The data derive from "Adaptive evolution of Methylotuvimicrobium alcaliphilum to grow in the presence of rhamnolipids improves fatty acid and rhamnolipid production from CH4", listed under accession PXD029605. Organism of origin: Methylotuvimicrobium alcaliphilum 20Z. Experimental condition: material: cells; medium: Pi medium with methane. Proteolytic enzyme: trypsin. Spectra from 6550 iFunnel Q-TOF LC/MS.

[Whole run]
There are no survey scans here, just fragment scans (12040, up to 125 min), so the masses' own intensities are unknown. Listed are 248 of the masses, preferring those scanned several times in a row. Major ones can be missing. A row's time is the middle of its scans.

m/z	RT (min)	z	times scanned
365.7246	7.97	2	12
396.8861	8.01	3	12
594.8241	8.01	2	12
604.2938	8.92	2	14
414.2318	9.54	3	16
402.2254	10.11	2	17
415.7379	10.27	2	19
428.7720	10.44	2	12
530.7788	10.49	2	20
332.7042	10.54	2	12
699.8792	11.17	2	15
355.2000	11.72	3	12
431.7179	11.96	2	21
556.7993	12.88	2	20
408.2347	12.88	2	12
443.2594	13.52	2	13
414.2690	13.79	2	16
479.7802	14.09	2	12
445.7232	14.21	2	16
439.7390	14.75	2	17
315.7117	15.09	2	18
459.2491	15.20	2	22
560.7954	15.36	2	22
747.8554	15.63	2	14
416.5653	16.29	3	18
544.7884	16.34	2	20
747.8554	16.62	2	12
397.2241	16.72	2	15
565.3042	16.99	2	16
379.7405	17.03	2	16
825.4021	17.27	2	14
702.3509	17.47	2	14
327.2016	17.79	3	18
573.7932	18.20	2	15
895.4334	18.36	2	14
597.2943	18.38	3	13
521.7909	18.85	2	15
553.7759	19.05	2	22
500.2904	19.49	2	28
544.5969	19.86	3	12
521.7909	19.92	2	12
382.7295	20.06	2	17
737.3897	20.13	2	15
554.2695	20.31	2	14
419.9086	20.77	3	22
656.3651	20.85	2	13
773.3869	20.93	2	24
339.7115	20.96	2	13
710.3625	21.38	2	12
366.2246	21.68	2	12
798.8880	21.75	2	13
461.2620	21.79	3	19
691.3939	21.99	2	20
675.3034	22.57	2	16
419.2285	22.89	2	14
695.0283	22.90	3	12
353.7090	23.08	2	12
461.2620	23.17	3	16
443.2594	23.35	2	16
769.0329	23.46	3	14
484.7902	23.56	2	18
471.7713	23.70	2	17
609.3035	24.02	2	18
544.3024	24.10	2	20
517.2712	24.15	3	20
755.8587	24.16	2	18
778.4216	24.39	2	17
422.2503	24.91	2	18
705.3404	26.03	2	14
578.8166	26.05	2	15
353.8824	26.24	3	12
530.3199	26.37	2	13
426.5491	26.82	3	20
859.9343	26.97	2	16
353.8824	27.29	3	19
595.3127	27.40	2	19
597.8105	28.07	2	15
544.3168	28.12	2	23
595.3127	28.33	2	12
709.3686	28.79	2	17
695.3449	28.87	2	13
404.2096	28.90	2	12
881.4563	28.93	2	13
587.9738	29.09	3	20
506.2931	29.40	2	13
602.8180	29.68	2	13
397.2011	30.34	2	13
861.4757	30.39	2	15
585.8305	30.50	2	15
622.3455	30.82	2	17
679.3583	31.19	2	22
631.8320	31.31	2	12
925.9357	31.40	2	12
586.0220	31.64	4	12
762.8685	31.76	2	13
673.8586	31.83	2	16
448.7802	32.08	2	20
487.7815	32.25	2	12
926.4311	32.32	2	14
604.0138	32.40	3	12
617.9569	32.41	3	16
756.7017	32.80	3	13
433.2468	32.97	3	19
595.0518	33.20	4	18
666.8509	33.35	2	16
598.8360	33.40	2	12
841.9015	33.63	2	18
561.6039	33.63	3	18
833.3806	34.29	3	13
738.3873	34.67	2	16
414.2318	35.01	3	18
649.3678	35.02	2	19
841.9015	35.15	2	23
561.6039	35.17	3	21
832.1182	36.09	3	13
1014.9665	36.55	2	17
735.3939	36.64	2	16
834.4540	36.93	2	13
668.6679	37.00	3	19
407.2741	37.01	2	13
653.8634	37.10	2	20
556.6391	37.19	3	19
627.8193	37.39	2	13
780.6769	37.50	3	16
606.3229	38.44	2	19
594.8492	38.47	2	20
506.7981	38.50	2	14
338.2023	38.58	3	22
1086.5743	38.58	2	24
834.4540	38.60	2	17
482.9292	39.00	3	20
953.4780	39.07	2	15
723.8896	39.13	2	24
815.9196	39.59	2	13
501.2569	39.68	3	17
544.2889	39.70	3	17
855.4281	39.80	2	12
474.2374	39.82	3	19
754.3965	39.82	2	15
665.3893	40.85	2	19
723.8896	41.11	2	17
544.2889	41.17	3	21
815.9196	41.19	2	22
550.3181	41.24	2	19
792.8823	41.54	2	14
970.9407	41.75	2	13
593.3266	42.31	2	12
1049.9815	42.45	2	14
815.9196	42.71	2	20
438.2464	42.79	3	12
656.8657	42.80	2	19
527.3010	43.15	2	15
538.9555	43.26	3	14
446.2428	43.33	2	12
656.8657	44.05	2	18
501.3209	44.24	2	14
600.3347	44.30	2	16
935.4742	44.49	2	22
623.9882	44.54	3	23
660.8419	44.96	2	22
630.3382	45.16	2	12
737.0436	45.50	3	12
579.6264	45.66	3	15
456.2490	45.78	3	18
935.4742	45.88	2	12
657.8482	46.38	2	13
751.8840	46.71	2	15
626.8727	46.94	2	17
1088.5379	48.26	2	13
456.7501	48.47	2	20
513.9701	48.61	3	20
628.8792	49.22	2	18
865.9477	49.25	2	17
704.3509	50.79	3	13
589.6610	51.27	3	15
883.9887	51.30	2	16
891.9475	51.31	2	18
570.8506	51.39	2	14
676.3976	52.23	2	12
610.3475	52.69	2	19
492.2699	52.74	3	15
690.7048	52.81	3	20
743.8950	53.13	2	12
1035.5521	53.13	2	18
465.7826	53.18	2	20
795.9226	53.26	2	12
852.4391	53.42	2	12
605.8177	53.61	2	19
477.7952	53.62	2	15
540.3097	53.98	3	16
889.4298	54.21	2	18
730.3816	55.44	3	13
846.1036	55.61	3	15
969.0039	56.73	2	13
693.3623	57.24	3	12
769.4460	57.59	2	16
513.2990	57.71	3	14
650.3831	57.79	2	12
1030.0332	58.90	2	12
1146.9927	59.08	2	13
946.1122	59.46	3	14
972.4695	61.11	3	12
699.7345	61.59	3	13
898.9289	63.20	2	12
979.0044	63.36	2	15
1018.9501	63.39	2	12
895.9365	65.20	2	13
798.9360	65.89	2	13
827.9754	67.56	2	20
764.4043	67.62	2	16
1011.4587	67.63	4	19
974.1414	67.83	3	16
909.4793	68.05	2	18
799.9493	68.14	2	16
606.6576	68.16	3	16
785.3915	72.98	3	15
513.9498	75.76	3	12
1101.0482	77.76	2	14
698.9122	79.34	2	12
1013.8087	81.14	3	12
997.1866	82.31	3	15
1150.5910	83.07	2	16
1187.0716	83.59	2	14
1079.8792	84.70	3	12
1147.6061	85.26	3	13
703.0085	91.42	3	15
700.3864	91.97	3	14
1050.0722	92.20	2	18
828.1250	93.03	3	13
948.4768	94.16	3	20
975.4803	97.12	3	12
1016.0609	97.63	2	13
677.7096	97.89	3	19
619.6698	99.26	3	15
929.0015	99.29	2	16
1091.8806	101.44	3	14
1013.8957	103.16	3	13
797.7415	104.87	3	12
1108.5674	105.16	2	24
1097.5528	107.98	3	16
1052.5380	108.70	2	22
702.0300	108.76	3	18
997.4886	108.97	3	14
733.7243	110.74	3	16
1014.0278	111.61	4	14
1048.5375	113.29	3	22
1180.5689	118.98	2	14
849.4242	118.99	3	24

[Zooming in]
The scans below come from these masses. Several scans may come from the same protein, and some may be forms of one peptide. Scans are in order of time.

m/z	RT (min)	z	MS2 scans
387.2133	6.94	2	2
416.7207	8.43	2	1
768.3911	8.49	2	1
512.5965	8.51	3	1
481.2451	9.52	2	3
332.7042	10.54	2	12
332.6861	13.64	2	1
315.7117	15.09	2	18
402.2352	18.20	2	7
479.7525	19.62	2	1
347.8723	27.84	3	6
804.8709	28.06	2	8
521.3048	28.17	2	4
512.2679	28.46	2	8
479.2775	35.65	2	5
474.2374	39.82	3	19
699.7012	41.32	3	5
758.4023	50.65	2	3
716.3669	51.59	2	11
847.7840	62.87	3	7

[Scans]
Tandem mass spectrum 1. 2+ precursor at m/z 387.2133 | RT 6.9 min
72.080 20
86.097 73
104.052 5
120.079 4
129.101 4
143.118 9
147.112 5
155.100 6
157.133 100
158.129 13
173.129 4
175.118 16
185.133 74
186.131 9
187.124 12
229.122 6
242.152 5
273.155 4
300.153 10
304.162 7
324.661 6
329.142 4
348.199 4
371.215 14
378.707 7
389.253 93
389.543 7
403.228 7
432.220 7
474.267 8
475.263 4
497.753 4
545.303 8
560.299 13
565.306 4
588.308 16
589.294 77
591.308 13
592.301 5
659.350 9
Fragment annotation: 175.118 -> y1 +R, 304.162 -> y2 +E, 403.228 -> y3 +V, 474.267 -> y4 +A, 589.294 -> y5 +D, 300.153 -> b3 +ALD, 229.122 -> y4-NH3²⁺, 157.133 -> a2, 72.080 -> V immonium, 86.097 -> L/I immonium
Proposed sequence: ALDAVER
Certainty: 0.90
Likely interfering peptide: LAGVGEAR (2+, m/z 386.72): 242.152 -> b3, 432.220 -> y4, 588.308 -> y6, 659.350 -> y7

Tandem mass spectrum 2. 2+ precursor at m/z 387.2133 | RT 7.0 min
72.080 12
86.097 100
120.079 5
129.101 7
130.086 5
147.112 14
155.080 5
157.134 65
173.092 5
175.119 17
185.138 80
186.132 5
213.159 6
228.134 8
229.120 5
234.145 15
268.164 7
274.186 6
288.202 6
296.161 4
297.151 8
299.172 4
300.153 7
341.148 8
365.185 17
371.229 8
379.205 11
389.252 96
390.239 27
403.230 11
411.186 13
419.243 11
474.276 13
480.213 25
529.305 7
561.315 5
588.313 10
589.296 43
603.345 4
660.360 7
Same precursor as scan 1 and at about the same time. The peaks in common include scan 1's b3, y1, y3 and y5.
Fragment annotation: 175.119 -> y1 +R, 403.230 -> y3 +VE, 589.296 -> y5 +DA, 300.153 -> b3 +ALD, 157.134 -> a2, 72.080 -> V immonium, 86.097 -> L/I immonium
Proposed sequence: ALDAVER
Certainty: 0.90

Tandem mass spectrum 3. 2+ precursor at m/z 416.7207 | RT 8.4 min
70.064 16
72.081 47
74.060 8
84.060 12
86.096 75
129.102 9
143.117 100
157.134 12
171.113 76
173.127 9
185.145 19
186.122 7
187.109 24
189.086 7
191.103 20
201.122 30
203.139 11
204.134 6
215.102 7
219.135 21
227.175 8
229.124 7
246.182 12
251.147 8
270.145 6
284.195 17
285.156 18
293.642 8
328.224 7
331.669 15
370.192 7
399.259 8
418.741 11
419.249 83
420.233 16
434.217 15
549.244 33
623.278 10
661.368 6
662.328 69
Fragment annotation: -
Proposed sequence: unidentified

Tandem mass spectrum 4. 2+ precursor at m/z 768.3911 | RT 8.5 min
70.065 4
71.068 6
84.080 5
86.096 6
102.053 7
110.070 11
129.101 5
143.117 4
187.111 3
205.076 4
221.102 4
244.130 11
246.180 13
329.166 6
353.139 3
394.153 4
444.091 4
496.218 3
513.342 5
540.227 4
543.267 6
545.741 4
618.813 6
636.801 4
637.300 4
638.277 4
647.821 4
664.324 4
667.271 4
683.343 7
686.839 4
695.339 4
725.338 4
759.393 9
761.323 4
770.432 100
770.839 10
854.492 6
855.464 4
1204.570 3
Fragment annotation: 246.180 -> y2 +VK, 618.813 -> y12²⁺, 683.343 -> y13²⁺ +E, 496.218 -> b10²⁺, 545.741 -> b11²⁺ +V, 695.339 -> b14²⁺ +ISV, 129.101 -> y1-H2O, 636.801 -> b13-H2O²⁺, 143.117 -> a2, 759.393 -> p-H2O²⁺, 84.080 -> K-NH3 immonium, 86.096 -> L/I immonium, 102.053 -> E immonium, 110.070 -> H immonium, 637.300 -> b13-H2O²⁺ 13C
Proposed sequence: GLEGSTHGHDVISVK
Certainty: 0.90

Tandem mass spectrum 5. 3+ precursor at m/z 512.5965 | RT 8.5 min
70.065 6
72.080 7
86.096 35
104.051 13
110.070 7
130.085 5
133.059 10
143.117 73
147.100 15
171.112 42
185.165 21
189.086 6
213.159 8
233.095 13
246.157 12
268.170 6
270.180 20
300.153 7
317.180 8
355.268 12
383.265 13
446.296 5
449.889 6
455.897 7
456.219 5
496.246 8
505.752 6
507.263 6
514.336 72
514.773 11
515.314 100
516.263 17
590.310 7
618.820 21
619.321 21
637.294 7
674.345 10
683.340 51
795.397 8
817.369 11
Fragment annotation: 446.296 -> y4, 590.310 -> y11²⁺, 618.820 -> y12²⁺ +G, 683.340 -> y13²⁺ +E, 455.897 -> y13³⁺, 171.112 -> b2 +GL, 300.153 -> b3 +E, 130.085 -> y1-NH3, 143.117 -> a2, 72.080 -> V immonium, 86.096 -> L/I immonium, 110.070 -> H immonium, 619.321 -> y12²⁺ 13C
Proposed sequence: GLEGSTHGHDVISVK
Certainty: 0.90

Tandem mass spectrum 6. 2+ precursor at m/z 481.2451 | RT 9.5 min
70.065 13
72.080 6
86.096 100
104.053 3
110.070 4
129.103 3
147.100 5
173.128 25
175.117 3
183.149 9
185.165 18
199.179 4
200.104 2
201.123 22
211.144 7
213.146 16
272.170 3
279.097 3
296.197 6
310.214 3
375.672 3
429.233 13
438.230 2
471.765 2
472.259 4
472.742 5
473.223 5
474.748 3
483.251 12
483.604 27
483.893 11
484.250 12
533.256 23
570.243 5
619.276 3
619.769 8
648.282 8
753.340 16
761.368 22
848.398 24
Fragment annotation: 533.256 -> y5, 648.282 -> y6 +D, 761.368 -> y7 +L, 848.398 -> y8 +S, 201.123 -> b2 +IS, 429.233 -> b4 +LD, 129.103 -> y1-H2O, 296.197 -> b3-H2O, 173.128 -> a2, 70.065 -> P immonium, 86.096 -> L/I immonium
Proposed sequence: ISLDPSSDK
Certainty: 0.99

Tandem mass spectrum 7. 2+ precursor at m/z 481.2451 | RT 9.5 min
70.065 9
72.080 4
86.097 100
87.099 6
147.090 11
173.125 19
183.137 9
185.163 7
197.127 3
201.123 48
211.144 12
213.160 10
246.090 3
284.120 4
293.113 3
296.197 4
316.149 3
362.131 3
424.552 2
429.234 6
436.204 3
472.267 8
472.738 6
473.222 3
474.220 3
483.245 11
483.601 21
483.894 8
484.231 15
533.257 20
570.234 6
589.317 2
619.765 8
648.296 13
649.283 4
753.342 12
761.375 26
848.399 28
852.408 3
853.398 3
The same precursor as scan 6 and at about the same time. Recurring here: that scan's b2, b4, y5, y7 and y8.
Fragment annotation: 436.204 -> y4, 533.257 -> y5 +P, 761.375 -> y7 +LD, 848.399 -> y8 +S, 201.123 -> b2 +IS, 429.234 -> b4 +LD, 296.197 -> b3-H2O, 472.738 -> p-NH3²⁺, 316.149 -> internal-SLD, 70.065 -> P immonium, 86.097 -> L/I immonium
Proposed sequence: ISLDPSSDK
Certainty: 0.99

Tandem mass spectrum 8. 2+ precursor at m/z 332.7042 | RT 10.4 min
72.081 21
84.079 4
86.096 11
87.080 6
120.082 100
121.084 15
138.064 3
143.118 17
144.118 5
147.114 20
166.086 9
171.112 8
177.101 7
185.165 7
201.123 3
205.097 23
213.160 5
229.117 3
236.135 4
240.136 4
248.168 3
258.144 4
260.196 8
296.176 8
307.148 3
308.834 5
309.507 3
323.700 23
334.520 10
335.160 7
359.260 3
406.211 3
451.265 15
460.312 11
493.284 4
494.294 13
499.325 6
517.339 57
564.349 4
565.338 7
Fragment annotation: -
Proposed sequence: no confident match

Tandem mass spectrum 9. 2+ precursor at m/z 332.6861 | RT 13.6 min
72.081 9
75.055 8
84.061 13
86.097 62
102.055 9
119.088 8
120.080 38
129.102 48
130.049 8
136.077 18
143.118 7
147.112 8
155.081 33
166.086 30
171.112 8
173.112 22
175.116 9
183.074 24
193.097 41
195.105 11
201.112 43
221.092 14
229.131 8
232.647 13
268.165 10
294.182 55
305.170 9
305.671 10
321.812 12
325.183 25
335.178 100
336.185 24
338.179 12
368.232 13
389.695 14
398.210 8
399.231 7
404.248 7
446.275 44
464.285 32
Fragment annotation: -
Proposed sequence: no peptide assigned

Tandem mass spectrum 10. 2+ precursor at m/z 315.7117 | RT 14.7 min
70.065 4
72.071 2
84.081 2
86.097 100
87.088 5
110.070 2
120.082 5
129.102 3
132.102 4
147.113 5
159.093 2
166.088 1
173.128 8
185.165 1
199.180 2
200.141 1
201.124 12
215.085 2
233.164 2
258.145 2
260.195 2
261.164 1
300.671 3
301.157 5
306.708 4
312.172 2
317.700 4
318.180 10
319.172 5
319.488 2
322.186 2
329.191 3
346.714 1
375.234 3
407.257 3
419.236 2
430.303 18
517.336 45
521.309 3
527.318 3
Fragment annotation: -
Proposed sequence: unidentified

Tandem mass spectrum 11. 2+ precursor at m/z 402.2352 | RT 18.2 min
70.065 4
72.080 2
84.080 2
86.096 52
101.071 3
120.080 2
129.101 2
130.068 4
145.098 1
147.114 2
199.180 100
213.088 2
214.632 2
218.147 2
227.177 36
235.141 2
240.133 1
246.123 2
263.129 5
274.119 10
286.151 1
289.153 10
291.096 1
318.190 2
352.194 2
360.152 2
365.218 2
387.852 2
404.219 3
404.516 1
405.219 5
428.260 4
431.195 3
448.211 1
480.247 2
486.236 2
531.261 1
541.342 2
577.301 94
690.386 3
Fragment annotation: 147.114 -> y1 +K, 365.218 -> y3 +FA, 480.247 -> y4 +D, 577.301 -> y5 +P, 289.153 -> y5²⁺, 690.386 -> y6 +I, 227.177 -> b2 +II, 199.180 -> a2, 213.088 -> internal-PD, 431.195 -> internal-PDFA, 70.065 -> P immonium, 84.080 -> K-NH3 immonium, 86.096 -> L/I immonium, 120.080 -> F immonium
Proposed sequence: IIPDFAK
Certainty: 0.99

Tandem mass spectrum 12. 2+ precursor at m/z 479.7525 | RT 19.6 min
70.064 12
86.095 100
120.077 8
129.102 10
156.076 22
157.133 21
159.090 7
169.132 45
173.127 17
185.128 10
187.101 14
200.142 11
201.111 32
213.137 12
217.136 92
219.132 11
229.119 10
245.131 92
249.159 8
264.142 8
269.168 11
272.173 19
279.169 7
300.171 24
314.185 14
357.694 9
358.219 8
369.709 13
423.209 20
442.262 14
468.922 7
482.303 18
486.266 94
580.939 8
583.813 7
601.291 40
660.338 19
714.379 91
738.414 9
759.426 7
Fragment annotation: 486.266 -> y4, 601.291 -> y5 +D, 714.379 -> y6 +I, 357.694 -> y6²⁺, 423.209 -> y7²⁺ +M, 245.131 -> b2 +LM, 358.219 -> b3 +I, 217.136 -> a2, 229.119 -> internal-ID, 70.064 -> P immonium, 86.095 -> L/I immonium
Proposed sequence: LMIDPVDR
Certainty: 0.95

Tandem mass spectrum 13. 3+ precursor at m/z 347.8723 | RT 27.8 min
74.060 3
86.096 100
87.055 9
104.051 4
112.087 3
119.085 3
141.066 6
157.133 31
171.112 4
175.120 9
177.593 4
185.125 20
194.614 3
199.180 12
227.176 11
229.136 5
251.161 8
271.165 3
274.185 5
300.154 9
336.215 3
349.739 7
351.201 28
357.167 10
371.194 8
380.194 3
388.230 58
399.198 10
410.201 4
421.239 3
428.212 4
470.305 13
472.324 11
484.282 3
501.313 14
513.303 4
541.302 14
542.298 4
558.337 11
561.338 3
Fragment annotation: 175.120 -> y1 +R, 336.215 -> y6²⁺, 300.154 -> b3 +DLA, 371.194 -> b4 +A, 541.302 -> b6 +AV, 513.303 -> a6, 86.096 -> L/I immonium, 112.087 -> R-NH3 immonium
Proposed sequence: DLAAAVVARR
Certainty: 0.55

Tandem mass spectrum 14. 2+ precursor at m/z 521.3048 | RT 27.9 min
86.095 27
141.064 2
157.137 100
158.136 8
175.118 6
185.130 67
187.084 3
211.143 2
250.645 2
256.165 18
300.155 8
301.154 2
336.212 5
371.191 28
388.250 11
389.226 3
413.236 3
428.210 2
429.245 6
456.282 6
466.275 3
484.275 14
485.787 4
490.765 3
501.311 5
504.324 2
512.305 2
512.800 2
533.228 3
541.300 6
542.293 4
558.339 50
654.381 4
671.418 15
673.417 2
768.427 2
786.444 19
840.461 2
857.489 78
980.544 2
Fragment annotation: 175.118 -> y1 +R, 671.418 -> y6, 300.155 -> b3 +DLA, 371.191 -> b4 +A, 541.300 -> b6 +AV, 512.305 -> p-H2O²⁺, 512.800 -> p-NH3²⁺, 86.095 -> L/I immonium
Proposed sequence: DLAAAVVARR
Certainty: 0.85

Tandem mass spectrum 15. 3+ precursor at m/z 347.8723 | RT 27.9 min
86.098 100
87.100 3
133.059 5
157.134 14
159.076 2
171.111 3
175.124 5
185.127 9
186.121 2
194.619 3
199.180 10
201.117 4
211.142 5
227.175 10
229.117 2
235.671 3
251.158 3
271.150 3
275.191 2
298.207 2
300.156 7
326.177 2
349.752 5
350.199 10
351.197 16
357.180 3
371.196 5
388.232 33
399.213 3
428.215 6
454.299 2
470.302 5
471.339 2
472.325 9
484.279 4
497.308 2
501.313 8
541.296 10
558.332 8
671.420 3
The same neutral mass as scan 14, at another charge and at about the same time. Shared peaks include scan 14's b3, b4, b6 and y6.
Fragment annotation: 671.420 -> y6, 229.117 -> b2 +DL, 300.156 -> b3 +A, 371.196 -> b4 +A, 541.296 -> b6 +AV, 86.098 -> L/I immonium, 87.100 -> L/I immonium 13C
Proposed sequence: DLAAAVVARR
Certainty: 0.65

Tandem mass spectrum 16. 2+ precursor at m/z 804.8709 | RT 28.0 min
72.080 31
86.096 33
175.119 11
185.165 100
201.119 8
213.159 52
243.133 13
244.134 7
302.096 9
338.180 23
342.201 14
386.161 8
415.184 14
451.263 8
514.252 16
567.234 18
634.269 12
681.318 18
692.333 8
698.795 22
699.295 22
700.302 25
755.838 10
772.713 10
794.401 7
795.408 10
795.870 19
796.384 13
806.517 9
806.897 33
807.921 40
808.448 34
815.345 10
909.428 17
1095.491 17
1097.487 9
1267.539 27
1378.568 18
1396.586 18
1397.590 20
Fragment annotation: 175.119 -> y1 +R, 338.180 -> y2 +Y, 451.263 -> y3 +L, 681.318 -> y5 +DD, 794.401 -> y6 +L, 909.428 -> y7 +D, 1095.491 -> y9 +GE, 1267.539 -> y11 +GD, 634.269 -> y11²⁺, 1396.586 -> y12 +E, 698.795 -> y12²⁺, 213.159 -> b2 +VL, 342.201 -> b3 +E, 514.252 -> b5 +GD, 700.302 -> b7 +GE, 815.345 -> b8 +D, 1378.568 -> y12-H2O, 185.165 -> a2, 795.870 -> p-H2O²⁺, 243.133 -> internal-LE, 302.096 -> internal-EGD, 415.184 -> internal-LEGD, 72.080 -> V immonium, 86.096 -> L/I immonium, 699.295 -> y12²⁺ 13C, 1397.590 -> y12 13C
Proposed sequence: VLEGDGEDLDDLYR
Certainty: 0.99

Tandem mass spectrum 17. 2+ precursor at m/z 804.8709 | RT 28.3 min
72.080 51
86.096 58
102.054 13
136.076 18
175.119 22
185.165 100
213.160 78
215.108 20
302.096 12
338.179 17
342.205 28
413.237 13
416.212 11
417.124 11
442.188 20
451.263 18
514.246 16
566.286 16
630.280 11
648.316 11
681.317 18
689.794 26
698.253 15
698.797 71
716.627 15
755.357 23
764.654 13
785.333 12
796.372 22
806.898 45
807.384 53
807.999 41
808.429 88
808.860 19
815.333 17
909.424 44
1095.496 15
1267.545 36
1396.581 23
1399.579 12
The same precursor as scan 16 and at about the same time. Recurring here: that scan's y2, y3, y5, y7, y9, y11, y12 and y12²⁺.
Fragment annotation: 175.119 -> y1 +R, 338.179 -> y2 +Y, 451.263 -> y3 +L, 566.286 -> y4 +D, 681.317 -> y5 +D, 909.424 -> y7 +DL, 1095.496 -> y9 +GE, 1267.545 -> y11 +GD, 1396.581 -> y12 +E, 698.797 -> y12²⁺, 213.160 -> b2 +VL, 342.205 -> b3 +E, 514.246 -> b5 +GD, 815.333 -> b8 +GED, 689.794 -> y12-H2O²⁺, 185.165 -> a2, 796.372 -> p-NH3²⁺, 302.096 -> internal-EGD, 417.124 -> internal-DGED, 72.080 -> V immonium, 86.096 -> L/I immonium, 102.054 -> E immonium, 136.076 -> Y immonium
Proposed sequence: VLEGDGEDLDDLYR
Certainty: 0.99

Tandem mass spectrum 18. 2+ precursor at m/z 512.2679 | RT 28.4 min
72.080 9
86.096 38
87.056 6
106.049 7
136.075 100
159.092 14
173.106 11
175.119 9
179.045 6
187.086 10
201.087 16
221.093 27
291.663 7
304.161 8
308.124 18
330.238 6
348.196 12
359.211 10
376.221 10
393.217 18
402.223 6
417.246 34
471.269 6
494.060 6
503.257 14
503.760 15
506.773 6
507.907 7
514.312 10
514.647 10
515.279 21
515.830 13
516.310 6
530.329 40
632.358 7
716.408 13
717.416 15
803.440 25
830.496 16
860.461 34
Fragment annotation: 175.119 -> y1 +R, 304.161 -> y2 +E, 417.246 -> y3 +L, 530.329 -> y4 +L, 716.408 -> y5 +W, 803.440 -> y6 +S, 402.223 -> y6²⁺, 860.461 -> y7 +G, 221.093 -> b2 +YG, 308.124 -> b3 +S, 393.217 -> y6-H2O²⁺, 503.257 -> p-H2O²⁺, 86.096 -> L/I immonium, 136.075 -> Y immonium, 159.092 -> W immonium, 503.760 -> p-H2O²⁺ 13C
Proposed sequence: YGSWLLER
Certainty: 0.90

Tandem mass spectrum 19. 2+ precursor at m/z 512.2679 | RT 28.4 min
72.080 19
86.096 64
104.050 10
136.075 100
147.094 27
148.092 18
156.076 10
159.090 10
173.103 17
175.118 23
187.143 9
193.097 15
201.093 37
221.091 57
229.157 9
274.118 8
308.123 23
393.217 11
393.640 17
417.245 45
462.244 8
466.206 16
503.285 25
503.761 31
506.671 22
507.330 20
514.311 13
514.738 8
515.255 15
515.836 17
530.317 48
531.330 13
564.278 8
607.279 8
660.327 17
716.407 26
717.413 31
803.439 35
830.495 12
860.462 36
Same precursor as scan 18 and at about the same time. Shared peaks include that scan's b2, b3, y1, y3, y5, y6 and y7.
Fragment annotation: 175.118 -> y1 +R, 417.245 -> y3 +LE, 716.407 -> y5 +WL, 803.439 -> y6 +S, 860.462 -> y7 +G, 221.091 -> b2 +YG, 308.123 -> b3 +S, 393.217 -> y6-H2O²⁺, 193.097 -> a2, 274.118 -> internal-SW, 86.096 -> L/I immonium, 136.075 -> Y immonium, 159.090 -> W immonium
Proposed sequence: YGSWLLER
Certainty: 0.90

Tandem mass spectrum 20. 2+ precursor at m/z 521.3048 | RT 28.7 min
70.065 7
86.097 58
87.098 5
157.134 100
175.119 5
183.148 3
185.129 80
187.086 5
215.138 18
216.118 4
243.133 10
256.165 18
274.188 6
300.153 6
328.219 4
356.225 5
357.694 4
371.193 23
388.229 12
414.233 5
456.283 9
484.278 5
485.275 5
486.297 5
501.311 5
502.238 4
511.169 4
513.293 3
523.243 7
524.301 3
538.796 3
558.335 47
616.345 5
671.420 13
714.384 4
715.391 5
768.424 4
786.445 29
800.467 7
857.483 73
Fragment annotation: 175.119 -> y1 +R, 671.420 -> y6, 300.153 -> b3 +DLA, 371.193 -> b4 +A, 86.097 -> L/I immonium
Proposed sequence: DLAAAVVARR
Certainty: 0.35

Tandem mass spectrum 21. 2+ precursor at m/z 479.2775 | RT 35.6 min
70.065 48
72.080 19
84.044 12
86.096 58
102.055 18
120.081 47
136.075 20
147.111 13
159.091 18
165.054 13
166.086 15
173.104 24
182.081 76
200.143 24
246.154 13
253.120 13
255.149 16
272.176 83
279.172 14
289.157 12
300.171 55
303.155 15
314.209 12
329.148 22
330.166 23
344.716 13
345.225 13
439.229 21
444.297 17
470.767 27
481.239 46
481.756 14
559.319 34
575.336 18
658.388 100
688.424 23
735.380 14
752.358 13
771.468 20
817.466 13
Fragment annotation: 246.154 -> y2 +AR, 345.225 -> y3 +V, 444.297 -> y4 +V, 559.319 -> y5 +D, 658.388 -> y6 +V, 771.468 -> y7 +L, 300.171 -> b2 +WL, 272.176 -> a2, 470.767 -> p-NH3²⁺, 72.080 -> V immonium, 86.096 -> L/I immonium, 159.091 -> W immonium
Proposed sequence: WLVDVVAR
Certainty: 0.99

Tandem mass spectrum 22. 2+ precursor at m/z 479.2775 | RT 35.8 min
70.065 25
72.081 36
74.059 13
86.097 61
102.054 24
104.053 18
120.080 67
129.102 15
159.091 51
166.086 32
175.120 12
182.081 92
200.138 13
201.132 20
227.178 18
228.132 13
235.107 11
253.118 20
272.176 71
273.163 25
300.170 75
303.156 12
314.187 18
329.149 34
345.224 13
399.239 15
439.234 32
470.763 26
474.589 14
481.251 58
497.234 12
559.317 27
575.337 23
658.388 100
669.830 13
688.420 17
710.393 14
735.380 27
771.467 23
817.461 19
Same precursor as scan 21 and at about the same time. Shared peaks include scan 21's b2, y3, y5, y6 and y7.
Fragment annotation: 175.120 -> y1 +R, 345.224 -> y3 +VA, 559.317 -> y5 +DV, 658.388 -> y6 +V, 771.467 -> y7 +L, 300.170 -> b2 +WL, 399.239 -> b3 +V, 272.176 -> a2, 470.763 -> p-NH3²⁺, 72.081 -> V immonium, 86.097 -> L/I immonium, 159.091 -> W immonium
Proposed sequence: WLVDVVAR
Certainty: 0.99

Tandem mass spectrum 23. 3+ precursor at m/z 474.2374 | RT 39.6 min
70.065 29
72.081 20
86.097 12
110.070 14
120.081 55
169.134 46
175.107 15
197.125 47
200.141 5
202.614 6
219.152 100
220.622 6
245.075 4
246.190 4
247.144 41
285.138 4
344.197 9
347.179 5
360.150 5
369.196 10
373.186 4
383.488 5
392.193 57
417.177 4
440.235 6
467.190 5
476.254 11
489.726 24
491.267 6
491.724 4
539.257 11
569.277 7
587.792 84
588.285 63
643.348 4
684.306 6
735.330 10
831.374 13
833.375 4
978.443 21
Fragment annotation: 369.196 -> y3 +GHR, 440.235 -> y4 +A, 220.622 -> y4²⁺, 569.277 -> y5 +E, 684.306 -> y6 +D, 831.374 -> y7 +F, 978.443 -> y8 +F, 489.726 -> y8²⁺, 539.257 -> y9²⁺ +V, 587.792 -> y10²⁺ +P, 392.193 -> y10³⁺, 247.144 -> b2 +FV, 344.197 -> b3 +P, 219.152 -> a2, 245.075 -> internal-DE, 491.267 -> internal-PVFF, 735.330 -> internal-PVFFDE, 70.065 -> P immonium, 72.081 -> V immonium, 110.070 -> H immonium, 120.081 -> F immonium
Proposed sequence: FVPVFFDEAGHR
Certainty: 0.99

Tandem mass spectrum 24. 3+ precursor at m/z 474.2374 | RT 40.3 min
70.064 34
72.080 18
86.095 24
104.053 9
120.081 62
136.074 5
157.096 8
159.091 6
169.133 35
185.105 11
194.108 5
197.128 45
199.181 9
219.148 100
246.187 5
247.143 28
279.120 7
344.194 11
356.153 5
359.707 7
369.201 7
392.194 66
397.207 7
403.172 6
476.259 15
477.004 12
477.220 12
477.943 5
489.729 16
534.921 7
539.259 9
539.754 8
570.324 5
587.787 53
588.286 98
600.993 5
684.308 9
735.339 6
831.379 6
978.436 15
The same precursor as scan 23. Recurring here: that scan's y3, y6, y7, y8, y8²⁺, y9²⁺, y10²⁺ and y10³⁺.
Fragment annotation: 369.201 -> y3 +GHR, 185.105 -> y3²⁺, 684.308 -> y6 +DEA, 831.379 -> y7 +F, 978.436 -> y8 +F, 489.729 -> y8²⁺, 539.259 -> y9²⁺ +V, 587.787 -> y10²⁺ +P, 392.194 -> y10³⁺, 247.143 -> b2 +FV, 344.194 -> b3 +P, 219.148 -> a2, 169.133 -> internal-VP-CO, 197.128 -> internal-VP, 735.339 -> internal-PVFFDE, 70.064 -> P immonium, 72.080 -> V immonium, 120.081 -> F immonium
Proposed sequence: FVPVFFDEAGHR
Certainty: 0.99

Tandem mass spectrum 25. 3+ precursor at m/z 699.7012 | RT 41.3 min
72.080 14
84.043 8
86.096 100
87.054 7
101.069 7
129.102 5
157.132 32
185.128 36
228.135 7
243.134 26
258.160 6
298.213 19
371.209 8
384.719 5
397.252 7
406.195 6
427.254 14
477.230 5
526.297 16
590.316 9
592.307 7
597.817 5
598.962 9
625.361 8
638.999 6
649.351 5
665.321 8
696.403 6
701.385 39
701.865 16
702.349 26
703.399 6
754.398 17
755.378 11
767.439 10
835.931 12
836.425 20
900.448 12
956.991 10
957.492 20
Fragment annotation: 397.252 -> y3 +HLK, 526.297 -> y4 +E, 625.361 -> y5 +V, 696.403 -> y6 +A, 767.439 -> y7 +A, 597.817 -> y11²⁺, 754.398 -> y14²⁺ +LEA, 835.931 -> y15²⁺ +Y, 900.448 -> y16²⁺ +E, 956.991 -> y17²⁺ +L, 185.128 -> b2 +LA, 298.213 -> b3 +L, 427.254 -> b4 +E, 590.316 -> b5 +Y, 703.399 -> b6 +L, 129.102 -> y1-H2O, 157.132 -> a2, 243.134 -> internal-LE, 406.195 -> internal-LEY, 477.230 -> internal-ALEY, 72.080 -> V immonium, 84.043 -> E-H2O immonium, 86.096 -> L/I immonium, 87.054 -> N immonium, 836.425 -> y15²⁺ 13C, 957.492 -> y17²⁺ 13C
Proposed sequence: LALEYLEANGQQAAVEHLK
Certainty: 0.99

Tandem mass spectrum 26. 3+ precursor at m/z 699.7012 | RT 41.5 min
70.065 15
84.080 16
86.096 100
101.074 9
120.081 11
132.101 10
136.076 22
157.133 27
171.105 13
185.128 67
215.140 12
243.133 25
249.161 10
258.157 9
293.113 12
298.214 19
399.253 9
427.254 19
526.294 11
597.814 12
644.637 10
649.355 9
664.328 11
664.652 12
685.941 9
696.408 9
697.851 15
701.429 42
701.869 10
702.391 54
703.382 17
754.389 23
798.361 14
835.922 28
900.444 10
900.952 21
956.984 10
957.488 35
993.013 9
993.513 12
Same precursor as scan 25 and at about the same time. The peaks in common include scan 25's b4, y4, y6, y11²⁺, y14²⁺, y15²⁺, y16²⁺ and y17²⁺.
Fragment annotation: 526.294 -> y4, 696.408 -> y6 +AV, 597.814 -> y11²⁺, 697.851 -> y13²⁺ +EA, 754.389 -> y14²⁺ +L, 835.922 -> y15²⁺ +Y, 900.444 -> y16²⁺ +E, 956.984 -> y17²⁺ +L, 185.128 -> b2 +LA, 298.214 -> b3 +L, 427.254 -> b4 +E, 157.133 -> a2, 215.140 -> internal-LE-CO, 243.133 -> internal-LE, 293.113 -> internal-EY, 84.080 -> K-NH3 immonium, 86.096 -> L/I immonium, 136.076 -> Y immonium
Proposed sequence: LALEYLEANGQQAAVEHLK
Certainty: 0.90

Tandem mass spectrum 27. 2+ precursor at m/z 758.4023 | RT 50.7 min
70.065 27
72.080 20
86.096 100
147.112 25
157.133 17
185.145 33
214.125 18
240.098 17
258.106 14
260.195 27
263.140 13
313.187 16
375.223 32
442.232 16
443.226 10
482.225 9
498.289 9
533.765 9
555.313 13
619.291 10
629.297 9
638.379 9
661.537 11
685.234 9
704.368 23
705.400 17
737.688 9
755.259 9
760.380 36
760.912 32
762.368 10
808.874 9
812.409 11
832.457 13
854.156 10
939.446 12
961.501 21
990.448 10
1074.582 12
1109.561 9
Fragment annotation: 147.112 -> y1 +K, 260.195 -> y2 +I, 375.223 -> y3 +D, 832.457 -> y7, 961.501 -> y8 +E, 1074.582 -> y9 +L, 442.232 -> b4, 555.313 -> b5 +L, 812.409 -> b7 +EQ, 157.133 -> a2, 240.098 -> internal-EQ-H2O, 258.106 -> internal-EQ, 72.080 -> V immonium, 86.096 -> L/I immonium
Proposed sequence: LAEQLEQMVVDIK
Certainty: 0.98

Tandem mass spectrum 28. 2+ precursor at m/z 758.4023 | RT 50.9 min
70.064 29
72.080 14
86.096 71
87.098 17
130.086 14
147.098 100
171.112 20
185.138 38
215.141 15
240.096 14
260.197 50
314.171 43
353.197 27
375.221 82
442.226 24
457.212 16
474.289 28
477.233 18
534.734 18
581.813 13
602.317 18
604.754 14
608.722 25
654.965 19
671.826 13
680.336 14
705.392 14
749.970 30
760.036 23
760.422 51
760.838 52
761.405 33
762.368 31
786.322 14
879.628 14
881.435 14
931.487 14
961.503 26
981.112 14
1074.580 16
The same precursor as scan 27 and at about the same time. Recurring here: that scan's b4, y2, y3, y8 and y9.
Fragment annotation: 260.197 -> y2 +IK, 375.221 -> y3 +D, 474.289 -> y4 +V, 961.503 -> y8, 1074.580 -> y9 +L, 314.171 -> b3 +LAE, 442.226 -> b4 +Q, 130.086 -> y1-NH3, 72.080 -> V immonium, 86.096 -> L/I immonium, 87.098 -> L/I immonium 13C
Proposed sequence: LAEQLEQMVVDIK
Certainty: 0.99

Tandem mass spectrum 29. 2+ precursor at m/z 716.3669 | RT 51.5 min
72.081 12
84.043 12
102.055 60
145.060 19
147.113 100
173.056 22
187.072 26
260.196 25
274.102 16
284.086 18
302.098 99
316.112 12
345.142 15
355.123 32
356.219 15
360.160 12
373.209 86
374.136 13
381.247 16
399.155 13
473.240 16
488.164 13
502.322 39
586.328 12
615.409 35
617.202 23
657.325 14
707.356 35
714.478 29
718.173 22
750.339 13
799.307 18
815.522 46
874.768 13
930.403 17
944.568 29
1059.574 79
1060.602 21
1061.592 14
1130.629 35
Fragment annotation: -
Proposed sequence: not identified

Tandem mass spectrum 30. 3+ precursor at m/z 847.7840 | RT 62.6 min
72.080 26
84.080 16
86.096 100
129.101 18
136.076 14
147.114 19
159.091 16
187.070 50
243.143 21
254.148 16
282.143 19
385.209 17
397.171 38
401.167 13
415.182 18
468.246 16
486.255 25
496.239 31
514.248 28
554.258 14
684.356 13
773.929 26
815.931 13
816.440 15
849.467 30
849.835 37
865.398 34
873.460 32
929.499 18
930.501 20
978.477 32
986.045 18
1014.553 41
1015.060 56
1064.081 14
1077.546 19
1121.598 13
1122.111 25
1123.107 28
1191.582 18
Fragment annotation: 147.114 -> y1 +K, 865.398 -> y7, 978.477 -> y8 +I, 1077.546 -> y9 +V, 1191.582 -> y10 +N, 815.931 -> y14²⁺, 929.499 -> y16²⁺ +IN, 986.045 -> y17²⁺ +L, 1014.553 -> y18²⁺ +G, 1064.081 -> y19²⁺ +V, 1121.598 -> y20²⁺ +D, 187.070 -> b2 +EG, 415.182 -> b4 +ID, 514.248 -> b5 +V, 684.356 -> b7 +GL, 129.101 -> y1-H2O, 282.143 -> b3-H2O, 397.171 -> b4-H2O, 496.239 -> b5-H2O, 773.929 -> b15-NH3²⁺, 486.255 -> a5, 243.143 -> internal-NK, 385.209 -> internal-GIDV, 72.080 -> V immonium, 84.080 -> K-NH3 immonium, 86.096 -> L/I immonium, 816.440 -> y14²⁺ 13C, 1015.060 -> y18²⁺ 13C
Proposed sequence: EGIDVGLINKPTLNVIDEEMLTK
Certainty: 0.99

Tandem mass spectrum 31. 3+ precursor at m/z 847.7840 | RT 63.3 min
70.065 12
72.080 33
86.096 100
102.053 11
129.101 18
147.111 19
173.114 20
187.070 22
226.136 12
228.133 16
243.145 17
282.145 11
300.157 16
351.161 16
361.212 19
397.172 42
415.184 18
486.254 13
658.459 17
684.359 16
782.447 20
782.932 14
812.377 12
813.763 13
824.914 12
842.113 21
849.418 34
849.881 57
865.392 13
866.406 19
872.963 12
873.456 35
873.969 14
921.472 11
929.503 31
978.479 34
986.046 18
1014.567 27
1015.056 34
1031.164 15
Same precursor as scan 30. Recurring here: that scan's b4, b7, y1, y7, y8, y16²⁺, y17²⁺ and y18²⁺.
Fragment annotation: 147.111 -> y1 +K, 865.392 -> y7, 978.479 -> y8 +I, 872.963 -> y15²⁺, 929.503 -> y16²⁺ +I, 986.046 -> y17²⁺ +L, 1014.567 -> y18²⁺ +G, 187.070 -> b2 +EG, 300.157 -> b3 +I, 415.184 -> b4 +D, 684.359 -> b7 +VGL, 782.447 -> b15²⁺, 129.101 -> y1-H2O, 282.145 -> b3-H2O, 397.172 -> b4-H2O, 102.053 -> a1, 842.113 -> p-NH3³⁺, 228.133 -> internal-IN, 243.145 -> internal-NK, 70.065 -> P immonium, 72.080 -> V immonium, 86.096 -> L/I immonium
Proposed sequence: EGIDVGLINKPTLNVIDEEMLTK
Certainty: 0.90

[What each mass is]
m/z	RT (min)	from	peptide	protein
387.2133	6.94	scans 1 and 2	ALDAVER	tkt2
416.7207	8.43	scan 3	no label	-
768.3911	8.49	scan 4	GLEGSTHGHDVISVK	tkt2
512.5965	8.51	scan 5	GLEGSTHGHDVISVK	tkt2
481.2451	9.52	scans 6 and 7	ISLDPSSDK	tkt2
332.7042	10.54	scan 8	no label	-
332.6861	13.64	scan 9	no label	-
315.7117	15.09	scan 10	no label	-
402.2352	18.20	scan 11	IIPDFAK	ppe
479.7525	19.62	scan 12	LMIDPVDR	ppe
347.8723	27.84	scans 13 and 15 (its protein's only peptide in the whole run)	DLAAAVVARR (uncertain)	aroG, if the peptide is right (rests on one peptide)
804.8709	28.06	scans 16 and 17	VLEGDGEDLDDLYR	tkt2
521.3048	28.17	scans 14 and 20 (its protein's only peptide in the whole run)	DLAAAVVARR	aroG (rests on one peptide)
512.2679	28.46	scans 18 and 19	YGSWLLER	tkt2
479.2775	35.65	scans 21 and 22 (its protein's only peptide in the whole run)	WLVDVVAR	htpX (rests on one peptide)
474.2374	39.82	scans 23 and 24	FVPVFFDEAGHR	tkt2
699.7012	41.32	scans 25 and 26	LALEYLEANGQQAAVEHLK	tkt2
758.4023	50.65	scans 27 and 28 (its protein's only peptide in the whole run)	LAEQLEQMVVDIK	Carrier domain-containing protein (G4SUN9) (rests on one peptide)
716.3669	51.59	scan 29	no label	-
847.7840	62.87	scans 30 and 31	EGIDVGLINKPTLNVIDEEMLTK	tkt2

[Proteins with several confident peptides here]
- Scans 1, 2, 4, 5, 6, 7, 16, 17, 18, 19, 23, 24, 25, 26, 30 and 31: 8 peptides of Transketolase domain protein (tkt2, G4T2S3). These scans cover residues 14-22, 82-93, 223-236, 262-295, 529-535, 539-561 and 584-591 of its 634 residues.
- Scans 11 and 12: 2 peptides of Ribulose-phosphate 3-epimerase (ppe, G4T1A4). These scans cover residues 69-83 of its 223 residues.